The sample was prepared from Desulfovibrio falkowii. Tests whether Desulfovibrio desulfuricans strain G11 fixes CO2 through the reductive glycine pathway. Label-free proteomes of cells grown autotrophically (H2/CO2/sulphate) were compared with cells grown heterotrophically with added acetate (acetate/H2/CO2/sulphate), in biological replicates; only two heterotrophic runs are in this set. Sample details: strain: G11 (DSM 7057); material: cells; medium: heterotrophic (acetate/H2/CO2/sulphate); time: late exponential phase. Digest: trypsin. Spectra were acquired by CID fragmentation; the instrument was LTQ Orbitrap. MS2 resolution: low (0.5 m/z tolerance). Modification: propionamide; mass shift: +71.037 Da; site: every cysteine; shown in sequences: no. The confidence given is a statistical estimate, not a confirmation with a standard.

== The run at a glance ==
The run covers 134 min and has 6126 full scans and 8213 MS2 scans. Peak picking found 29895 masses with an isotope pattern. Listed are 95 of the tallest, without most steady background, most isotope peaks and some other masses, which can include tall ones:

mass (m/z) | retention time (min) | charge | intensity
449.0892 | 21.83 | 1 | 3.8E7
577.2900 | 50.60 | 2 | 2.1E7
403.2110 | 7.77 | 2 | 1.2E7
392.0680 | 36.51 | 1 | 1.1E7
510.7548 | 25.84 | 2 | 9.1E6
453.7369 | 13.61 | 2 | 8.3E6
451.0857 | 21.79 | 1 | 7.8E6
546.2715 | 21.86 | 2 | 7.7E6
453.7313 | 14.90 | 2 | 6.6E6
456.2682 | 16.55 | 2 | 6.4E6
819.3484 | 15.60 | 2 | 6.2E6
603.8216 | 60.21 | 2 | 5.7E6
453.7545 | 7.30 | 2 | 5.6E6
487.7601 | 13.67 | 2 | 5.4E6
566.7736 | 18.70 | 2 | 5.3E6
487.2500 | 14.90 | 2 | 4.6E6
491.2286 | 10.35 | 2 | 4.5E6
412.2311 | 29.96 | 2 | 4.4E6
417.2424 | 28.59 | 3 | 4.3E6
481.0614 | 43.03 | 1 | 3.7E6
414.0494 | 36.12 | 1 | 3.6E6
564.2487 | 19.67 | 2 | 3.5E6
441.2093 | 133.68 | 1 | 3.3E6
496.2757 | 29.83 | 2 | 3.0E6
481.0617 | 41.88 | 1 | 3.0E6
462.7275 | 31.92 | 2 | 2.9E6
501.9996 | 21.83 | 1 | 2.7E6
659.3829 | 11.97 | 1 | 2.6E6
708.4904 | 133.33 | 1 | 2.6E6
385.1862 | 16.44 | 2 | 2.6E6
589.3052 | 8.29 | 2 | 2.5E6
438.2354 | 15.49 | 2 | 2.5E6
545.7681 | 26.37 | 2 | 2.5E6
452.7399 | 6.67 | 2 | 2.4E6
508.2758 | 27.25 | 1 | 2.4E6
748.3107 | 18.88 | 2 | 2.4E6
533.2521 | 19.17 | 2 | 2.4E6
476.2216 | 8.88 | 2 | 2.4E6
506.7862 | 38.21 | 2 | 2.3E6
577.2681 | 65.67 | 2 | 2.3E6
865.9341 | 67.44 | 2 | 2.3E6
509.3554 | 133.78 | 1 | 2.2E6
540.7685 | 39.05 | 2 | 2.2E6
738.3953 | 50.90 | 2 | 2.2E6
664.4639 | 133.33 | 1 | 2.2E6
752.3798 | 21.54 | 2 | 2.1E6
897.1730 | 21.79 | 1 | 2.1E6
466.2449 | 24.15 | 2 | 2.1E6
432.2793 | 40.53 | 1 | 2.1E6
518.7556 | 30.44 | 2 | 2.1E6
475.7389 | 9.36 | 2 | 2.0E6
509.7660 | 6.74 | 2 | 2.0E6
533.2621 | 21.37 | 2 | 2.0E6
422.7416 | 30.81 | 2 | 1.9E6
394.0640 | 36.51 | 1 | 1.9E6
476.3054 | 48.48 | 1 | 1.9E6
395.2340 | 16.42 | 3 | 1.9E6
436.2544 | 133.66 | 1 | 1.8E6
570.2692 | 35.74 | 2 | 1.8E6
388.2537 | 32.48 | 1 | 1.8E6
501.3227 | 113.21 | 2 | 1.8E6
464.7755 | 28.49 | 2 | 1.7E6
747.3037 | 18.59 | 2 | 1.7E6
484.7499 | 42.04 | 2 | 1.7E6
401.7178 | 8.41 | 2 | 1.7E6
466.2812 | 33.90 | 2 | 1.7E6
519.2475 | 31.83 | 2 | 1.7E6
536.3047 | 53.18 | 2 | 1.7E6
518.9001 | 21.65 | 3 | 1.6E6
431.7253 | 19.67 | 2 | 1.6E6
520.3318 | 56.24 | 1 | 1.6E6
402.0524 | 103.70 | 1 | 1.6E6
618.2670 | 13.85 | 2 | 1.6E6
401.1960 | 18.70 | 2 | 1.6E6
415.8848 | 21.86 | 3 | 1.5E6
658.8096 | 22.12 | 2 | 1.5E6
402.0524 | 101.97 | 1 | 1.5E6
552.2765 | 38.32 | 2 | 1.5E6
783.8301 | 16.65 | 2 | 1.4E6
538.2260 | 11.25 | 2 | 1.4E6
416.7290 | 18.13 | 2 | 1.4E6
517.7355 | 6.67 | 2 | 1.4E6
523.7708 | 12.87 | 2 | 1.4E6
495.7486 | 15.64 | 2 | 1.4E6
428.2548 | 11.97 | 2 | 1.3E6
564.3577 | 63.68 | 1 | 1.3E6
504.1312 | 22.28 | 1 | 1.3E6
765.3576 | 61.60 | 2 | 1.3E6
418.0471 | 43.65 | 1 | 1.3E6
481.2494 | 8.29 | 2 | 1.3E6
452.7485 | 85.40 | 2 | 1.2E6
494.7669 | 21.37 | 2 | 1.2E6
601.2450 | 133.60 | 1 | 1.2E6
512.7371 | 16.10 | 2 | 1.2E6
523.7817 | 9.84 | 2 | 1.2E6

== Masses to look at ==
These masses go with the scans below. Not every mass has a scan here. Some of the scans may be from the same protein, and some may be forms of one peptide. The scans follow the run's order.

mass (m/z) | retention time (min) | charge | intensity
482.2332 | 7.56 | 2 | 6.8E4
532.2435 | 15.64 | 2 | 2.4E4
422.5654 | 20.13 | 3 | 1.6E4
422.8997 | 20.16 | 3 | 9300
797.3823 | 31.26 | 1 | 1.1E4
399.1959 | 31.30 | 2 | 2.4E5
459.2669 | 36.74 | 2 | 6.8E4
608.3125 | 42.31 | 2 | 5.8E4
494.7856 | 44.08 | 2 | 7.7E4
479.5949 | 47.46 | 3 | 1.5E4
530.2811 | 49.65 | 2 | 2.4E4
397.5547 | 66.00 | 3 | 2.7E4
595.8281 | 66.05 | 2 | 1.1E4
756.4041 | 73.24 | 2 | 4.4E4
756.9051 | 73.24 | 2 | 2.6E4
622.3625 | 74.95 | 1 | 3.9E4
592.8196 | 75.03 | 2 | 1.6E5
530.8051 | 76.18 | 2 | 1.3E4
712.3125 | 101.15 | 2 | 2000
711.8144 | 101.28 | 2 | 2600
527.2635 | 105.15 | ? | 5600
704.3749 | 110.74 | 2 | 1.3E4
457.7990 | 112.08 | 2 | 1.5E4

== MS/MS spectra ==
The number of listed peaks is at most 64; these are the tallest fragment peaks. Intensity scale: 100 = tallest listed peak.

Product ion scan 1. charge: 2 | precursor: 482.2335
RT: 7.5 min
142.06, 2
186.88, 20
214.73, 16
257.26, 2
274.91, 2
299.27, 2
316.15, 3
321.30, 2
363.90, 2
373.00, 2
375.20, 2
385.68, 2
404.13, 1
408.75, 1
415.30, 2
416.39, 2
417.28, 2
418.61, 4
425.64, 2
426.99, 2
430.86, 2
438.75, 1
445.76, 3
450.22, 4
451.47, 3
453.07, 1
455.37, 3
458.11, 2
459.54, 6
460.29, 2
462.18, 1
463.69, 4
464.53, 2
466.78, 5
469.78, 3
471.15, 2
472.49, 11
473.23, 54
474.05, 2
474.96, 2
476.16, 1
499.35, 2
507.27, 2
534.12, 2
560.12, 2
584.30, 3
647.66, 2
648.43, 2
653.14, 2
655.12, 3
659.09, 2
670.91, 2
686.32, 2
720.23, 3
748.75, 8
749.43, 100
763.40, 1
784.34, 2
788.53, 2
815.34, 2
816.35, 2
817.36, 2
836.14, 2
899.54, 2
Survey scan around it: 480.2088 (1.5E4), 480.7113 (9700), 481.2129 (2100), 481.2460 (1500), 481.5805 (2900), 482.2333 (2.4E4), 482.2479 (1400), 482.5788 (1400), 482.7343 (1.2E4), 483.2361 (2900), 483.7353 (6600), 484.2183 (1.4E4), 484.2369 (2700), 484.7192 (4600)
Ion assignments: 749.43 (y_6), 316.15 (b_3), 817.36 (b_7), 186.88 (a_2), 417.28 (a_4), 473.23 (p-H2O++)
Possible peptides:
* TITEDEQK: very likely
Protein: Ribosome-recycling factor (frr, A0ABQ0EA64)

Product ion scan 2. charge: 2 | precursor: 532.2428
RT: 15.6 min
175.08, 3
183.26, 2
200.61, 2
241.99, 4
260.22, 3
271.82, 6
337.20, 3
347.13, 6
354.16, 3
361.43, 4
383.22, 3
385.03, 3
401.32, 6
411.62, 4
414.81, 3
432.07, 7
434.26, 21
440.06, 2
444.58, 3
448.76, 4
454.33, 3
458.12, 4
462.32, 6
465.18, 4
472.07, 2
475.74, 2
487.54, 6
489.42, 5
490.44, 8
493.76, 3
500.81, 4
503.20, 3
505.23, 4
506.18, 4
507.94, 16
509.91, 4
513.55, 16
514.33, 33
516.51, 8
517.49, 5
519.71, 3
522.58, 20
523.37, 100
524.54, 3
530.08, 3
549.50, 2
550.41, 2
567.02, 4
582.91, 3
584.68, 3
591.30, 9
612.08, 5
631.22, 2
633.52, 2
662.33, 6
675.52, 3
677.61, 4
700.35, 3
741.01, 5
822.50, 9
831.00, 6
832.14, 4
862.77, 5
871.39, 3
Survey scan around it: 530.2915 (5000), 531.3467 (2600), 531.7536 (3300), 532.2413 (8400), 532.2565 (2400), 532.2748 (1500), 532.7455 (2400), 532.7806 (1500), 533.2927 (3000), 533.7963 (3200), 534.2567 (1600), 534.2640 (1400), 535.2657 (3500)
Ion assignments: 175.08 (y_1), 347.13 (y_3), 434.26 (y_4), 822.50 (y_7), 514.33 (b_4-NH3), 700.35 (b_6-NH3), 871.39 (b_8-H2O), 523.37 (p-H2O++)
Possible peptides:
* QLDCVSGDR: very likely

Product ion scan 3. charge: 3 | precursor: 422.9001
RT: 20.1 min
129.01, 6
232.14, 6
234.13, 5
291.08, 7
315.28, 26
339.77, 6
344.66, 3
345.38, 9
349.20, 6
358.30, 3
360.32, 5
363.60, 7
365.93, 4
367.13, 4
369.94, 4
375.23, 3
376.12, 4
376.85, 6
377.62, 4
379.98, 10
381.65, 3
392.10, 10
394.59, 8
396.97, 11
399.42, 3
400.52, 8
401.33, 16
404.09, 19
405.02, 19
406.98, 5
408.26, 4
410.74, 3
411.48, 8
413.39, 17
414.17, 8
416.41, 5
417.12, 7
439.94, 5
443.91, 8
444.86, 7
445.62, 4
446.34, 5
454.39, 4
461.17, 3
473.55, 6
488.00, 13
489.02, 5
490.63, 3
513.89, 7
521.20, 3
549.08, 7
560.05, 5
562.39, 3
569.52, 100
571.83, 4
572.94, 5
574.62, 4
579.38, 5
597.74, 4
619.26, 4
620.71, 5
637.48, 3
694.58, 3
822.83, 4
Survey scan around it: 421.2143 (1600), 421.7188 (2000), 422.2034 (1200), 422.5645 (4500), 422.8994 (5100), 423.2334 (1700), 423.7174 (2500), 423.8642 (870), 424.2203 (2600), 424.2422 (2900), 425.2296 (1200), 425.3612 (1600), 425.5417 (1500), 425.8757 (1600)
Ion assignments: 345.38 (y_3), 315.28 (y_6++), 569.52 (y_10++), 379.98 (y_7++ or y_10+++), 488.00 (y_9++ or b_9-H2O++)
Possible peptides:
* KYSEEGKVAVR isolated at M+1: near certain
Protein: Ribosome-recycling factor (frr, A0ABQ0EA64)

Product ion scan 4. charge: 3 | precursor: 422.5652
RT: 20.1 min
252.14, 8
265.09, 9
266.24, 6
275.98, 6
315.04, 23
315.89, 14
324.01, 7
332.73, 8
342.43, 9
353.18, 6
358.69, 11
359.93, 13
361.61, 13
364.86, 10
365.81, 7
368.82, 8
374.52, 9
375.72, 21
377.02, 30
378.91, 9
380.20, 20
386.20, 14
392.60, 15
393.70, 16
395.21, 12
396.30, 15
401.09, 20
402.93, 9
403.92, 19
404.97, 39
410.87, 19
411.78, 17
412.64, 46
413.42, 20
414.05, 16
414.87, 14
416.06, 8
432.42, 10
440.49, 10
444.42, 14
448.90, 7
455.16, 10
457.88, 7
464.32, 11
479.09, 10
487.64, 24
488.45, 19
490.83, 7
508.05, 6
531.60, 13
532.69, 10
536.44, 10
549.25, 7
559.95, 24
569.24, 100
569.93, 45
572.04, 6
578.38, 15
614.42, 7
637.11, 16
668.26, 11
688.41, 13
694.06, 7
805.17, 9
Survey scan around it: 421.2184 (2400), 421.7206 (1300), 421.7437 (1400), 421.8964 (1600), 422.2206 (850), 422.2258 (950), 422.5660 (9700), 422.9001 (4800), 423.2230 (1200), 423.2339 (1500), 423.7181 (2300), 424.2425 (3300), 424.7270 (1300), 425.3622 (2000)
Ion assignments: 569.24 (y_10++), 508.05 (b_4), 380.20 (y_7++ or y_10+++), 444.42 (y_4 or y_8++)
Possible peptides:
* KYSEEGKVAVR: near certain
Protein: Ribosome-recycling factor (frr, A0ABQ0EA64)

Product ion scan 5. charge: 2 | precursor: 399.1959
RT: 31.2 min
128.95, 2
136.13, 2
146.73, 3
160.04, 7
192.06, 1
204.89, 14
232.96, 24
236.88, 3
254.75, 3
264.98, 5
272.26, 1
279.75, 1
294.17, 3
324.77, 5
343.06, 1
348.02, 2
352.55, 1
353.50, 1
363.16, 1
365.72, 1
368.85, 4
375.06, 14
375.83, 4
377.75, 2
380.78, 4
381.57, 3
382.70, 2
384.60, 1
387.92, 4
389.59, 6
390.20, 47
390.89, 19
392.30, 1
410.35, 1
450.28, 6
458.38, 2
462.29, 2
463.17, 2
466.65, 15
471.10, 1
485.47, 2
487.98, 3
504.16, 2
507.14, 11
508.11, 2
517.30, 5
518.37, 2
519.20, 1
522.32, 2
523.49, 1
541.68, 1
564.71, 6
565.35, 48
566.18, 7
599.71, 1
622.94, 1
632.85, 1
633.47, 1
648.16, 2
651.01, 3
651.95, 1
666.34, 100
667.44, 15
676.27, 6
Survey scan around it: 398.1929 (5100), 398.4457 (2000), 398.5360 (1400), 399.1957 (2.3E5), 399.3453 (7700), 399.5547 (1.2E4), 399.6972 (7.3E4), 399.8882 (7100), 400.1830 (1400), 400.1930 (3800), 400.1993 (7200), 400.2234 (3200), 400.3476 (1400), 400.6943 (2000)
Ion assignments: 294.17 (y_2), 450.28 (y_4), 565.35 (y_5), 666.34 (y_6), 232.96 (b_2), 375.06 (y_3-H2O), 204.89 (a_2), 390.20 (p-H2O++), 566.18 (y_5 M+1), 667.44 (y_6 M+1)
Possible peptides:
* MTDGVFK: very likely
Protein: Small ribosomal subunit protein bS6 (rpsF, A0ABQ0E4M1)

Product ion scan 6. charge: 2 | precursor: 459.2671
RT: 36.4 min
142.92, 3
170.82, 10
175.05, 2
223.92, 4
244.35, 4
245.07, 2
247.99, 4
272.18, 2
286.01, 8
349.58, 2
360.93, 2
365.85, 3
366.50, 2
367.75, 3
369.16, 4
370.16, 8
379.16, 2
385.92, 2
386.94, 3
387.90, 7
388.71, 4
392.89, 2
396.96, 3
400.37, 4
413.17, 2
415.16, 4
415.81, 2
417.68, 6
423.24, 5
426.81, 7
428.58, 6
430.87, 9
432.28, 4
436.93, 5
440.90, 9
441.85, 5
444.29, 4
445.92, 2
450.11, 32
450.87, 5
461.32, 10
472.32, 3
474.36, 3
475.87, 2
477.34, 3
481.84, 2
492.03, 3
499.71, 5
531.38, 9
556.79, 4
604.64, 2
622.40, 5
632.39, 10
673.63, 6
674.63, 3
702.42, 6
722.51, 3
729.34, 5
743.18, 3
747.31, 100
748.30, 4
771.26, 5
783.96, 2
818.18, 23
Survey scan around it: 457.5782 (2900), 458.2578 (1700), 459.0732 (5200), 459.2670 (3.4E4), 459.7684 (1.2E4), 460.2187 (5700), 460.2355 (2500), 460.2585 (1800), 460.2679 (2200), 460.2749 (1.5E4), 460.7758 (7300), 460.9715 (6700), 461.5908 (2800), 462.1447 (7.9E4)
Ion assignments: 247.99 (y_2), 531.38 (y_5), 632.39 (y_6), 747.31 (y_7), 818.18 (y_8), 170.82 (b_2), 286.01 (b_3), 386.94 (b_4), 771.26 (b_8), 729.34 (y_7-H2O), 369.16 (b_4-H2O), 142.92 (a_2), 450.11 (p-H2O++), 748.30 (y_7 M+1)
Possible peptides:
* VADTLGLTK: near certain
Protein: Large ribosomal subunit protein uL4 (rplD, A0ABQ0E9F5)

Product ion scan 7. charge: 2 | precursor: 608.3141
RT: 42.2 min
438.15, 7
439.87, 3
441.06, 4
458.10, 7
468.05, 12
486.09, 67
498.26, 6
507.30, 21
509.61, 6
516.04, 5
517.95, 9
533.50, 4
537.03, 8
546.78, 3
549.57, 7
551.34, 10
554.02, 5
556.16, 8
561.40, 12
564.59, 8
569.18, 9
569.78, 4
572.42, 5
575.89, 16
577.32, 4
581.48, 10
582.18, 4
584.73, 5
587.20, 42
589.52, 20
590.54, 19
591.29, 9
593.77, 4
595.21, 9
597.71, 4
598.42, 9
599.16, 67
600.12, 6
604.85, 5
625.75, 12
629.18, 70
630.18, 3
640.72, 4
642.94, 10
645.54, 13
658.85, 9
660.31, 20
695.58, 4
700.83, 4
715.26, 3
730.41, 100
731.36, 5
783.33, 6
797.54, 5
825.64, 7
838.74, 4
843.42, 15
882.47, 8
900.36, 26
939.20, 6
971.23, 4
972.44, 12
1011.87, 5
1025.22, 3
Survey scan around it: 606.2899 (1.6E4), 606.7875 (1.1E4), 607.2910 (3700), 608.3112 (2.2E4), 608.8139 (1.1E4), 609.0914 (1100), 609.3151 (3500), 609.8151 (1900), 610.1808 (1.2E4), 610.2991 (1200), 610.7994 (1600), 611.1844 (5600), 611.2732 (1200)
Ion assignments: 629.18 (y_6), 730.41 (y_7), 843.42 (y_8), 900.36 (y_9), 507.30 (y_10++), 486.09 (b_5), 587.20 (b_6), 783.33 (b_8), 882.47 (y_9-H2O), 468.05 (b_5-H2O), 569.18 (b_6-H2O), 458.10 (a_5), 599.16 (p-H2O++), 630.18 (y_6 M+1), 731.36 (y_7 M+1)
Possible peptides:
* SDLGLTPVNDGK: near certain
Protein: Ribosome-recycling factor (frr, A0ABQ0EA64)

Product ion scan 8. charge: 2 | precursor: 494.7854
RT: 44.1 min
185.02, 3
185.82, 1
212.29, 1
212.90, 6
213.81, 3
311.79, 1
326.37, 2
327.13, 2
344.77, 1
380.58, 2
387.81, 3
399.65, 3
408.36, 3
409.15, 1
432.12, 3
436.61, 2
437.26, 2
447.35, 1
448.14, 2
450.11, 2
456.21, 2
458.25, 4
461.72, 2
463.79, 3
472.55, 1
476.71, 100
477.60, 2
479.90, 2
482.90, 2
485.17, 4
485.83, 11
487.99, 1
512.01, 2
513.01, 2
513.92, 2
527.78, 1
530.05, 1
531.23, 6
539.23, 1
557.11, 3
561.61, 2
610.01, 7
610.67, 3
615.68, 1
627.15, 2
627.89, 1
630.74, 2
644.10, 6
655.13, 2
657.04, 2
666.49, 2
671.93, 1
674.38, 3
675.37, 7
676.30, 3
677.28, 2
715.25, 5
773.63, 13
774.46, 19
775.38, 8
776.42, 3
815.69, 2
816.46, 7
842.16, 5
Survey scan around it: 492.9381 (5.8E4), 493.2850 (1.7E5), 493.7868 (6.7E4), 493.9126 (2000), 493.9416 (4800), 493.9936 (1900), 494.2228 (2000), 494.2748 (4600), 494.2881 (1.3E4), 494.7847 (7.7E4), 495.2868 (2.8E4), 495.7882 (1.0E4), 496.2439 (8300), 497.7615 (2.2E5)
Ion assignments: 432.12 (y_4), 531.23 (y_5), 715.25 (y_7), 816.46 (y_8), 458.25 (b_5), 557.11 (b_6), 842.16 (b_9), 327.13 (b_4-H2O), 485.83 (p-H2O++)
Possible peptides:
* ATTALVDGIK: near certain
Protein: Ribosome-recycling factor (frr, A0ABQ0EA64)

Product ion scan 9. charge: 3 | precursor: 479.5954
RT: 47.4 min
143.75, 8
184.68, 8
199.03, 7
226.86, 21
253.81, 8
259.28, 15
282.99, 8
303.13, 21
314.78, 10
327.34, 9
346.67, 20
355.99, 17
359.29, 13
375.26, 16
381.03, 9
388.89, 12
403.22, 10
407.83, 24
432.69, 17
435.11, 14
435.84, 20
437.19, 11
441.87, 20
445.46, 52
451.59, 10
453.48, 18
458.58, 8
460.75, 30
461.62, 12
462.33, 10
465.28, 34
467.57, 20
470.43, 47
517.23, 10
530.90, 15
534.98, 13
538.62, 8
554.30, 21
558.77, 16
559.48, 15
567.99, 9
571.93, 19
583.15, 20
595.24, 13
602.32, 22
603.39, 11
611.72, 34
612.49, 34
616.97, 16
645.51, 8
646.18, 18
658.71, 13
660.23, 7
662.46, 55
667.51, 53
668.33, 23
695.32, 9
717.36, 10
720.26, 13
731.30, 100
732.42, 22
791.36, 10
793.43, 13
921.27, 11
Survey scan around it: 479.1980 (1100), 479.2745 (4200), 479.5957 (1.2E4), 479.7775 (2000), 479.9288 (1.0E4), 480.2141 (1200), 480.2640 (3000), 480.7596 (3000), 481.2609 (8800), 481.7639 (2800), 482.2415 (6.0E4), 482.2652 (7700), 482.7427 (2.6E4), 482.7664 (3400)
Ion assignments: 303.13 (y_2), 517.23 (y_4), 259.28 (y_4++), 646.18 (y_5), 717.36 (y_6), 359.29 (y_6++), 554.30 (y_9++), 611.72 (y_10++), 662.46 (y_11++), 720.26 (b_6), 791.36 (b_7), 460.75 (b_8++), 567.99 (b_10++)
Possible peptides:
* LTDKYVAEVDKR: near certain
Protein: Ribosome-recycling factor (frr, A0ABQ0EA64)

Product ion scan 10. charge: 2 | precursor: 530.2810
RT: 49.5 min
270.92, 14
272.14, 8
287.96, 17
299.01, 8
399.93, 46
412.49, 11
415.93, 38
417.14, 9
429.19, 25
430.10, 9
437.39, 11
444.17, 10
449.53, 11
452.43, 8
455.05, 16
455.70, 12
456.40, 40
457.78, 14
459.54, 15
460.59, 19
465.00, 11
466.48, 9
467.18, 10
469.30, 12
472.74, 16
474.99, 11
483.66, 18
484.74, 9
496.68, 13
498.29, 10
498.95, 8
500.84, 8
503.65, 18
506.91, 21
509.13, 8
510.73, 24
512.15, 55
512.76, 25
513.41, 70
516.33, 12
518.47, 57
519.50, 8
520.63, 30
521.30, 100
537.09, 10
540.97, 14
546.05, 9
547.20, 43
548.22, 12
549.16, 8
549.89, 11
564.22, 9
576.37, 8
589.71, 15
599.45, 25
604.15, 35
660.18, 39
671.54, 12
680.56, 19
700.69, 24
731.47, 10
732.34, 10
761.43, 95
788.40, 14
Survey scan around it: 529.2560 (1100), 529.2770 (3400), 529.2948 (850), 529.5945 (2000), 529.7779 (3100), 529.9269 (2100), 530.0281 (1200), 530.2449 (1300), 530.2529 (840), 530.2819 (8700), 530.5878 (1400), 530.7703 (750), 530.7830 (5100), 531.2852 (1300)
Ion assignments: 456.40 (y_4), 513.41 (y_5), 660.18 (y_6), 761.43 (y_7), 299.01 (b_4), 547.20 (b_6), 604.15 (b_7), 788.40 (b_9), 576.37 (a_7), 521.30 (p-H2O++), 548.22 (b_6 M+1)
Possible peptides:
* GGAITFGPSPR: near certain
Protein: Large ribosomal subunit protein uL4 (rplD, A0ABQ0E9F5)

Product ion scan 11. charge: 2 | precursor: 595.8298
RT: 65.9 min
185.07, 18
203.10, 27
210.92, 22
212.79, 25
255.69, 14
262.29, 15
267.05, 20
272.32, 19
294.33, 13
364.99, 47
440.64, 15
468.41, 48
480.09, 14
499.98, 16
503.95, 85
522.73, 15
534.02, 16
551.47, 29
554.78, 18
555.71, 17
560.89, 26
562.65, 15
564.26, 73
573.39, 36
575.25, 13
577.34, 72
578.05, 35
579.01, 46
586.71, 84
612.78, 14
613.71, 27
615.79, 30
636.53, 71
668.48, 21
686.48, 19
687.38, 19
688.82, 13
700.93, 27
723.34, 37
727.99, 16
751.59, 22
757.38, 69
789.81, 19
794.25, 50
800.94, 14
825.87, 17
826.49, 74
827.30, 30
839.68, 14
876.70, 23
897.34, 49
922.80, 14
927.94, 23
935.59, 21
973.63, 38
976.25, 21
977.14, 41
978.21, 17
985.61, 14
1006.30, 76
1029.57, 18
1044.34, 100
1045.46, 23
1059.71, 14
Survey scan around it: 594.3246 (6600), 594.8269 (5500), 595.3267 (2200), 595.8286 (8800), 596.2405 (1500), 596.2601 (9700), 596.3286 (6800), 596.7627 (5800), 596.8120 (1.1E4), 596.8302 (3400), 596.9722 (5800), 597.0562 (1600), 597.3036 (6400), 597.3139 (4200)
Ion assignments: 364.99 (y_3), 480.09 (y_4), 636.53 (y_5), 935.59 (y_8), 468.41 (y_8++), 1006.30 (y_9), 503.95 (y_9++), 185.07 (b_2), 826.49 (b_8), 973.63 (b_9), 1044.34 (b_10), 586.71 (p-H2O++), 827.30 (b_8 M+1), 1045.46 (b_10 M+1)
Possible peptides:
* ALAALDRDFAK: near certain
Protein: Ribosome-recycling factor (frr, A0ABQ0EA64)

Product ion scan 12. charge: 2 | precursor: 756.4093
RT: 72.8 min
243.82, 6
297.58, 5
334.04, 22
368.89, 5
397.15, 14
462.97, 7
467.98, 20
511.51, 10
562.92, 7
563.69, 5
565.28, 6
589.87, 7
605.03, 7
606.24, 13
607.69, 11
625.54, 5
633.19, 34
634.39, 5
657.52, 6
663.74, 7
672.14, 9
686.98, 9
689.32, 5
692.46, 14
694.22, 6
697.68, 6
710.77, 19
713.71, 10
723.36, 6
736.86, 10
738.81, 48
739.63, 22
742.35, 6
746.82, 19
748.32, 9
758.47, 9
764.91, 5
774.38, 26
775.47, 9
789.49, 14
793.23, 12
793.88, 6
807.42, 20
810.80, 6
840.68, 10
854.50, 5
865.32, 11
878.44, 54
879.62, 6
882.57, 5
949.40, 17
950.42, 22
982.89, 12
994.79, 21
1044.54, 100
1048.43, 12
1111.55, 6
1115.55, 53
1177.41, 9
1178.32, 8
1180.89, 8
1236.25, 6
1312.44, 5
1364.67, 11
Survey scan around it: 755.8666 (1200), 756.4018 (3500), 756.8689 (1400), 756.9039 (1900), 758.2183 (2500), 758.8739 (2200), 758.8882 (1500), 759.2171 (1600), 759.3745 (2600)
Ion assignments: 689.32 (y_6), 1044.54 (y_9), 1115.55 (y_10), 607.69 (y_11++), 397.15 (b_4), 565.28 (b_6), 694.22 (b_7), 672.14 (y_6-NH3)
Possible peptides:
* ALIVAPEENADLTR: near certain
Protein: Large ribosomal subunit protein uL4 (rplD, A0ABQ0E9F5)

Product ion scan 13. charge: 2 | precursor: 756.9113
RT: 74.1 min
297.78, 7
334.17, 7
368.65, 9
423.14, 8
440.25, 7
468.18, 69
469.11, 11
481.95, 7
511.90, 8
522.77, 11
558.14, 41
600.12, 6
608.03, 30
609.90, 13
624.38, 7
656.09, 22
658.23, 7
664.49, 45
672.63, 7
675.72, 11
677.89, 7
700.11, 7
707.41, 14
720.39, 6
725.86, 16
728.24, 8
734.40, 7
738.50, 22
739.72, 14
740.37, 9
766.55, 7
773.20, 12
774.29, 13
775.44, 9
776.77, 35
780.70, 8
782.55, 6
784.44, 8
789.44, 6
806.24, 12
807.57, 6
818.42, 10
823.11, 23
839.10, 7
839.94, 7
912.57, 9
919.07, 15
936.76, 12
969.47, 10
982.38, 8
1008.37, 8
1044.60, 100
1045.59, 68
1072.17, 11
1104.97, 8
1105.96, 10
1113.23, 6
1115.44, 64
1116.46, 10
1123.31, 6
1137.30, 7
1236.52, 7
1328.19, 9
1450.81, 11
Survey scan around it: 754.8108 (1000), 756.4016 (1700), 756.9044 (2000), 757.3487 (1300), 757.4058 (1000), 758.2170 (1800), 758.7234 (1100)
Ion assignments: 818.42 (y_7), 1044.60 (y_9), 522.77 (y_9++), 1115.44 (y_10), 558.14 (y_10++), 608.03 (y_11++), 664.49 (y_12++), 468.18 (b_5), 1008.37 (b_10), 1123.31 (b_11), 1236.52 (b_12), 440.25 (a_5), 469.11 (b_5 M+1), 1045.59 (y_9 M+1), 1116.46 (y_10 M+1)
Possible peptides:
* ALIVAPEENADLTR isolated at M+1: near certain
Protein: Large ribosomal subunit protein uL4 (rplD, A0ABQ0E9F5)

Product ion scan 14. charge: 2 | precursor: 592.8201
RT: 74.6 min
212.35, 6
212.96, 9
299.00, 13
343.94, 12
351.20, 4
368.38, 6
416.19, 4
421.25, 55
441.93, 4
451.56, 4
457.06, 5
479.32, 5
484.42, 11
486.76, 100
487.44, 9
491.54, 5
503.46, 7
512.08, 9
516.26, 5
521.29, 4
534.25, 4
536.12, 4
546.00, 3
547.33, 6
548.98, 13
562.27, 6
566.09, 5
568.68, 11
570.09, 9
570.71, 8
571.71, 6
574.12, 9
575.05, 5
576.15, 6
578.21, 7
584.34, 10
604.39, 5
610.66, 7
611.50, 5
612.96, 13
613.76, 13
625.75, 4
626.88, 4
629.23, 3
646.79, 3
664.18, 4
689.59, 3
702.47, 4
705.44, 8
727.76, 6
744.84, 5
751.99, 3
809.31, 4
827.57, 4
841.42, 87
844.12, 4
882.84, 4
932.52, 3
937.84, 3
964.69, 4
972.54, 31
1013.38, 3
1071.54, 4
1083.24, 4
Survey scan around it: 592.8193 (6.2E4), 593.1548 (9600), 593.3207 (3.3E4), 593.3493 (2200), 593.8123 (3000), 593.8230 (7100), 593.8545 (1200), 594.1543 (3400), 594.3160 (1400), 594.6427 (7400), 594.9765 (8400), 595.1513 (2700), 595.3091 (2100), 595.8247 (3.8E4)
Ion assignments: 534.25 (y_4), 841.42 (y_7), 421.25 (y_7++), 972.54 (y_8), 486.76 (y_8++), 1071.54 (y_9), 212.96 (b_2), 343.94 (b_3), 629.23 (y_5-H2O)
Possible peptides:
* IVMPPLTEER: near certain
Protein: Ribosome-recycling factor (frr, A0ABQ0EA64)

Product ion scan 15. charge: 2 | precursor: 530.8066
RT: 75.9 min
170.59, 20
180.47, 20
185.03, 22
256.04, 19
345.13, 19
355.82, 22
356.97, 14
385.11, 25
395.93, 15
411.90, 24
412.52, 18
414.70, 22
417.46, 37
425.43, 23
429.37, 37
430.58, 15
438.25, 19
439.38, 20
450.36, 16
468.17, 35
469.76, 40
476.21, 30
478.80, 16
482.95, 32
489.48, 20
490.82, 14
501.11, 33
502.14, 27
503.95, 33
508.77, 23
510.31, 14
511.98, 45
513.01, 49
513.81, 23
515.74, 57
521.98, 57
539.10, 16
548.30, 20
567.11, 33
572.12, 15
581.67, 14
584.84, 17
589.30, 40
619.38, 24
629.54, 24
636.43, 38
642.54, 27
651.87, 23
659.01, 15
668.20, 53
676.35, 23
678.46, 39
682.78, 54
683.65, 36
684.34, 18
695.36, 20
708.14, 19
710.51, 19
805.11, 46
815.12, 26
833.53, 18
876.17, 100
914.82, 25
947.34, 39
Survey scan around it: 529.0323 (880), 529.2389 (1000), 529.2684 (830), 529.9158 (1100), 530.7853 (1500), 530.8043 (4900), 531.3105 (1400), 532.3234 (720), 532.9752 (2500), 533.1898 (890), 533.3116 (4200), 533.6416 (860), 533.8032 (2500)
Ion assignments: 345.13 (y_3), 476.21 (y_4), 589.30 (y_5), 676.35 (y_6), 805.11 (y_7), 876.17 (y_8), 947.34 (y_9), 185.03 (b_2), 256.04 (b_3), 385.11 (b_4), 815.12 (b_8), 572.12 (y_5-NH3), 567.11 (b_6-H2O), 521.98 (p-H2O++)
Possible peptides:
* LAAESLMVVK: near certain
Protein: Large ribosomal subunit protein uL4 (rplD, A0ABQ0E9F5)

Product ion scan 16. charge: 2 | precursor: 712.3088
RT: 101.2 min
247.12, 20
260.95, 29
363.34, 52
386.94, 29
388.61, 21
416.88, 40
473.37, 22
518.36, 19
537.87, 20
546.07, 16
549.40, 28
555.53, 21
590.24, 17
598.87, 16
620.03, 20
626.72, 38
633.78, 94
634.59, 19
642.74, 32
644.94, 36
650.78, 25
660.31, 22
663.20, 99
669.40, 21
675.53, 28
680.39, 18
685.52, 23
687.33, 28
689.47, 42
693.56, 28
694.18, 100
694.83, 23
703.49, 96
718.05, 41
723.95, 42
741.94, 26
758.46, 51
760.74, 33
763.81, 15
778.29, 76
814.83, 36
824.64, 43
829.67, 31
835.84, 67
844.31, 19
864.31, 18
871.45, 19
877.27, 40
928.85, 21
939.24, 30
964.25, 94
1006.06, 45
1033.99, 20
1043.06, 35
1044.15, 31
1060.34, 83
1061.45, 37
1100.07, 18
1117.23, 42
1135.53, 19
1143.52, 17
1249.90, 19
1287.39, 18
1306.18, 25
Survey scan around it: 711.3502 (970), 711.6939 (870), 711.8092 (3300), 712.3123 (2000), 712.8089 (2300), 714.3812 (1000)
Ion assignments: 549.40 (y_4), 663.20 (y_5), 778.29 (y_6), 877.27 (y_7), 1006.06 (y_8), 1135.53 (y_9), 633.78 (y_10++), 416.88 (b_4), 546.07 (b_5), 1060.34 (b_9), 1117.23 (b_10), 1061.45 (b_9 M+1)
Possible peptides:
* GVMEEVDNWGMR isolated at M+1: near certain
Protein: Small ribosomal subunit protein bS6 (rpsF, A0ABQ0E4M1)

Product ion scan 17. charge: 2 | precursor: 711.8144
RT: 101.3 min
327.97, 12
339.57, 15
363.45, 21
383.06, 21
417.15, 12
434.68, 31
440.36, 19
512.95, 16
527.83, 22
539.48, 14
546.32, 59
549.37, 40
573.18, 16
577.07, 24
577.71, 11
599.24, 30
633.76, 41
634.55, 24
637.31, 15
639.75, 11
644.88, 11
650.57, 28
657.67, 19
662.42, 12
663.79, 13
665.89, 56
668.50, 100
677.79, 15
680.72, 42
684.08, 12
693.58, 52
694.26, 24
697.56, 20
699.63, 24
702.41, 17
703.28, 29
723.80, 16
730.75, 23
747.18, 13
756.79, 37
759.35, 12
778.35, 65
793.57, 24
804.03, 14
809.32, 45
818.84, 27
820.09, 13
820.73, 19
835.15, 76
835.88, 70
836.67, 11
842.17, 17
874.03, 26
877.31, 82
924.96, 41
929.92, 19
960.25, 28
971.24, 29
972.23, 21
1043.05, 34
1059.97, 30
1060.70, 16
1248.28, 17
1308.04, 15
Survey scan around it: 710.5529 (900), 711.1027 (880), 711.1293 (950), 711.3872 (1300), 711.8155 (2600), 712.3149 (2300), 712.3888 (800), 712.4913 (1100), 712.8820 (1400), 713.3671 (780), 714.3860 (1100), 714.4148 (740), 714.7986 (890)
Ion assignments: 549.37 (y_4), 778.35 (y_6), 877.31 (y_7), 633.76 (y_10++), 417.15 (b_4), 546.32 (b_5), 1248.28 (b_11)
Possible peptides:
* GVMEEVDNWGMR: very likely
Protein: Small ribosomal subunit protein bS6 (rpsF, A0ABQ0E4M1)

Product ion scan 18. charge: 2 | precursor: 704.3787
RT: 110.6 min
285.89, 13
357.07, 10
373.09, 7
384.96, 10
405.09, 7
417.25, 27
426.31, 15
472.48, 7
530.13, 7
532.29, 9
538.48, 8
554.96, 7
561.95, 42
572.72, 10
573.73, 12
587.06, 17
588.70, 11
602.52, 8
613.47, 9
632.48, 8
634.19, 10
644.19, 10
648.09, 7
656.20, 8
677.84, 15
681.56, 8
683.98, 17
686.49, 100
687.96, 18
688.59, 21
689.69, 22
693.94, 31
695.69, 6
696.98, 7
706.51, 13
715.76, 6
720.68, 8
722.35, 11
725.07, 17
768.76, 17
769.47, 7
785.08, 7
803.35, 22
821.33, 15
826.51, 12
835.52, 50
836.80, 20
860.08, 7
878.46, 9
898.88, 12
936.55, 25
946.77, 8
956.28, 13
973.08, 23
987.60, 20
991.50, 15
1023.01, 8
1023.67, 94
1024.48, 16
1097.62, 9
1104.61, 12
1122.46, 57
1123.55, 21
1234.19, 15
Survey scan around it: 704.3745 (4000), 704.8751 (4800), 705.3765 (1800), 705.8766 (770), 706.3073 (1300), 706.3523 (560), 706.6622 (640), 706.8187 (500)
Ion assignments: 417.25 (y_3), 530.13 (y_4), 688.59 (y_6), 835.52 (y_7), 936.55 (y_8), 1023.67 (y_9), 1122.46 (y_10), 561.95 (y_10++), 384.96 (b_4), 472.48 (b_5), 821.33 (b_8), 878.46 (b_9), 991.50 (b_10), 1104.61 (b_11), 803.35 (b_8-H2O), 357.07 (a_4), 1024.48 (y_9 M+1), 1123.55 (y_10 M+1)
Possible peptides:
* EGVVSTFTGIIER: near certain
Protein: Small ribosomal subunit protein bS6 (rpsF, A0ABQ0E4M1)

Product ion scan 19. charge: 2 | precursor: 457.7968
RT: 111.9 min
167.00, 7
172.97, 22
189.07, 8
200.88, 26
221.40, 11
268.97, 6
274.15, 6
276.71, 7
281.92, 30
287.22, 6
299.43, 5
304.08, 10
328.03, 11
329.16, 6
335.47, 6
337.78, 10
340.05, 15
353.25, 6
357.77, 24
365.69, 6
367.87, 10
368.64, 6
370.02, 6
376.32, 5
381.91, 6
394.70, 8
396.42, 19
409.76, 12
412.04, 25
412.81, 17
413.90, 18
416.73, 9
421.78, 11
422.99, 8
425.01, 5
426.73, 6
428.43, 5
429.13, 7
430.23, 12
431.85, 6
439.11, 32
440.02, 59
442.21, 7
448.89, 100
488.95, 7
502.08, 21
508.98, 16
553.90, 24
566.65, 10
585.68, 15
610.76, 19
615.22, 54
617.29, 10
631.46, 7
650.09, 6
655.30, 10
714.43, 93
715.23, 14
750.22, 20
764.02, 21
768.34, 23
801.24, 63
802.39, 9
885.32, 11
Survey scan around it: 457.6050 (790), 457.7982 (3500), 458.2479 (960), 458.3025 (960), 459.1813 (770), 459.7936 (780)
Ion assignments: 502.08 (y_4), 615.22 (y_5), 714.43 (y_6), 357.77 (y_6++), 801.24 (y_7), 200.88 (b_2), 655.30 (b_6), 768.34 (b_7), 281.92 (b_3-H2O), 750.22 (b_7-H2O), 172.97 (a_2), 448.89 (p-H2O++), 715.23 (y_6 M+1), 802.39 (y_7 M+1)
Possible peptides:
* LSVLEILK: near certain
Protein: Large ribosomal subunit protein uL4 (rplD, A0ABQ0E9F5)

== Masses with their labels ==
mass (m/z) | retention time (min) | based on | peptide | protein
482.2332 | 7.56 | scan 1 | TITEDEQK | frr
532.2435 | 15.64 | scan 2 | QLDCVSGDR | -
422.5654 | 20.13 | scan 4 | KYSEEGKVAVR | frr
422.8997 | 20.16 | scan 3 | KYSEEGKVAVR isolated at M+1 | frr
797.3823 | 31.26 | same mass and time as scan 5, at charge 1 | MTDGVFK | rpsF
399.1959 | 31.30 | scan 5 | MTDGVFK | rpsF
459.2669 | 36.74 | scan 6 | VADTLGLTK | rplD
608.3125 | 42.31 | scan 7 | SDLGLTPVNDGK | frr
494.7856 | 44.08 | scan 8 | ATTALVDGIK | frr
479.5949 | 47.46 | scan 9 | LTDKYVAEVDKR | frr
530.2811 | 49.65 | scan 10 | GGAITFGPSPR | rplD
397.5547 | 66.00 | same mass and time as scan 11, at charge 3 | ALAALDRDFAK | frr
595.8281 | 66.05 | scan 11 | ALAALDRDFAK | frr
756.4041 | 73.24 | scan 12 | ALIVAPEENADLTR | rplD
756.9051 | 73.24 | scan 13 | ALIVAPEENADLTR isolated at M+1 | rplD
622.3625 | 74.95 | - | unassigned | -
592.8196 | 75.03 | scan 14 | IVMPPLTEER | frr
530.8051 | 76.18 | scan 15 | LAAESLMVVK | rplD
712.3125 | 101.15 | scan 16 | GVMEEVDNWGMR isolated at M+1 | rpsF
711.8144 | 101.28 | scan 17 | GVMEEVDNWGMR | rpsF
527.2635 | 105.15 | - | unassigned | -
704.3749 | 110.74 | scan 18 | EGVVSTFTGIIER | rpsF
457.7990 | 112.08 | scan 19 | LSVLEILK | rplD

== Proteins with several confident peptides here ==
- Scans 1, 3, 4, 7, 8, 9, 11 and 14: 7 peptides of Ribosome-recycling factor (frr, A0ABQ0EA64). These scans cover residues 17-27, 33-42, 86-97, 101-110, 120-130, 148-155 and 164-175 of its 186 residues.
- Scans 5, 16, 17 and 18: 3 peptides of Small ribosomal subunit protein bS6 (rpsF, A0ABQ0E4M1). These scans cover residues 20-32, 35-46 and 81-87 of its 102 residues.
- Scans 6, 10, 12, 13, 15 and 19: 5 peptides of Large ribosomal subunit protein uL4 (rplD, A0ABQ0E9F5). These scans cover residues 85-95, 118-127, 142-164 and 180-187 of its 210 residues.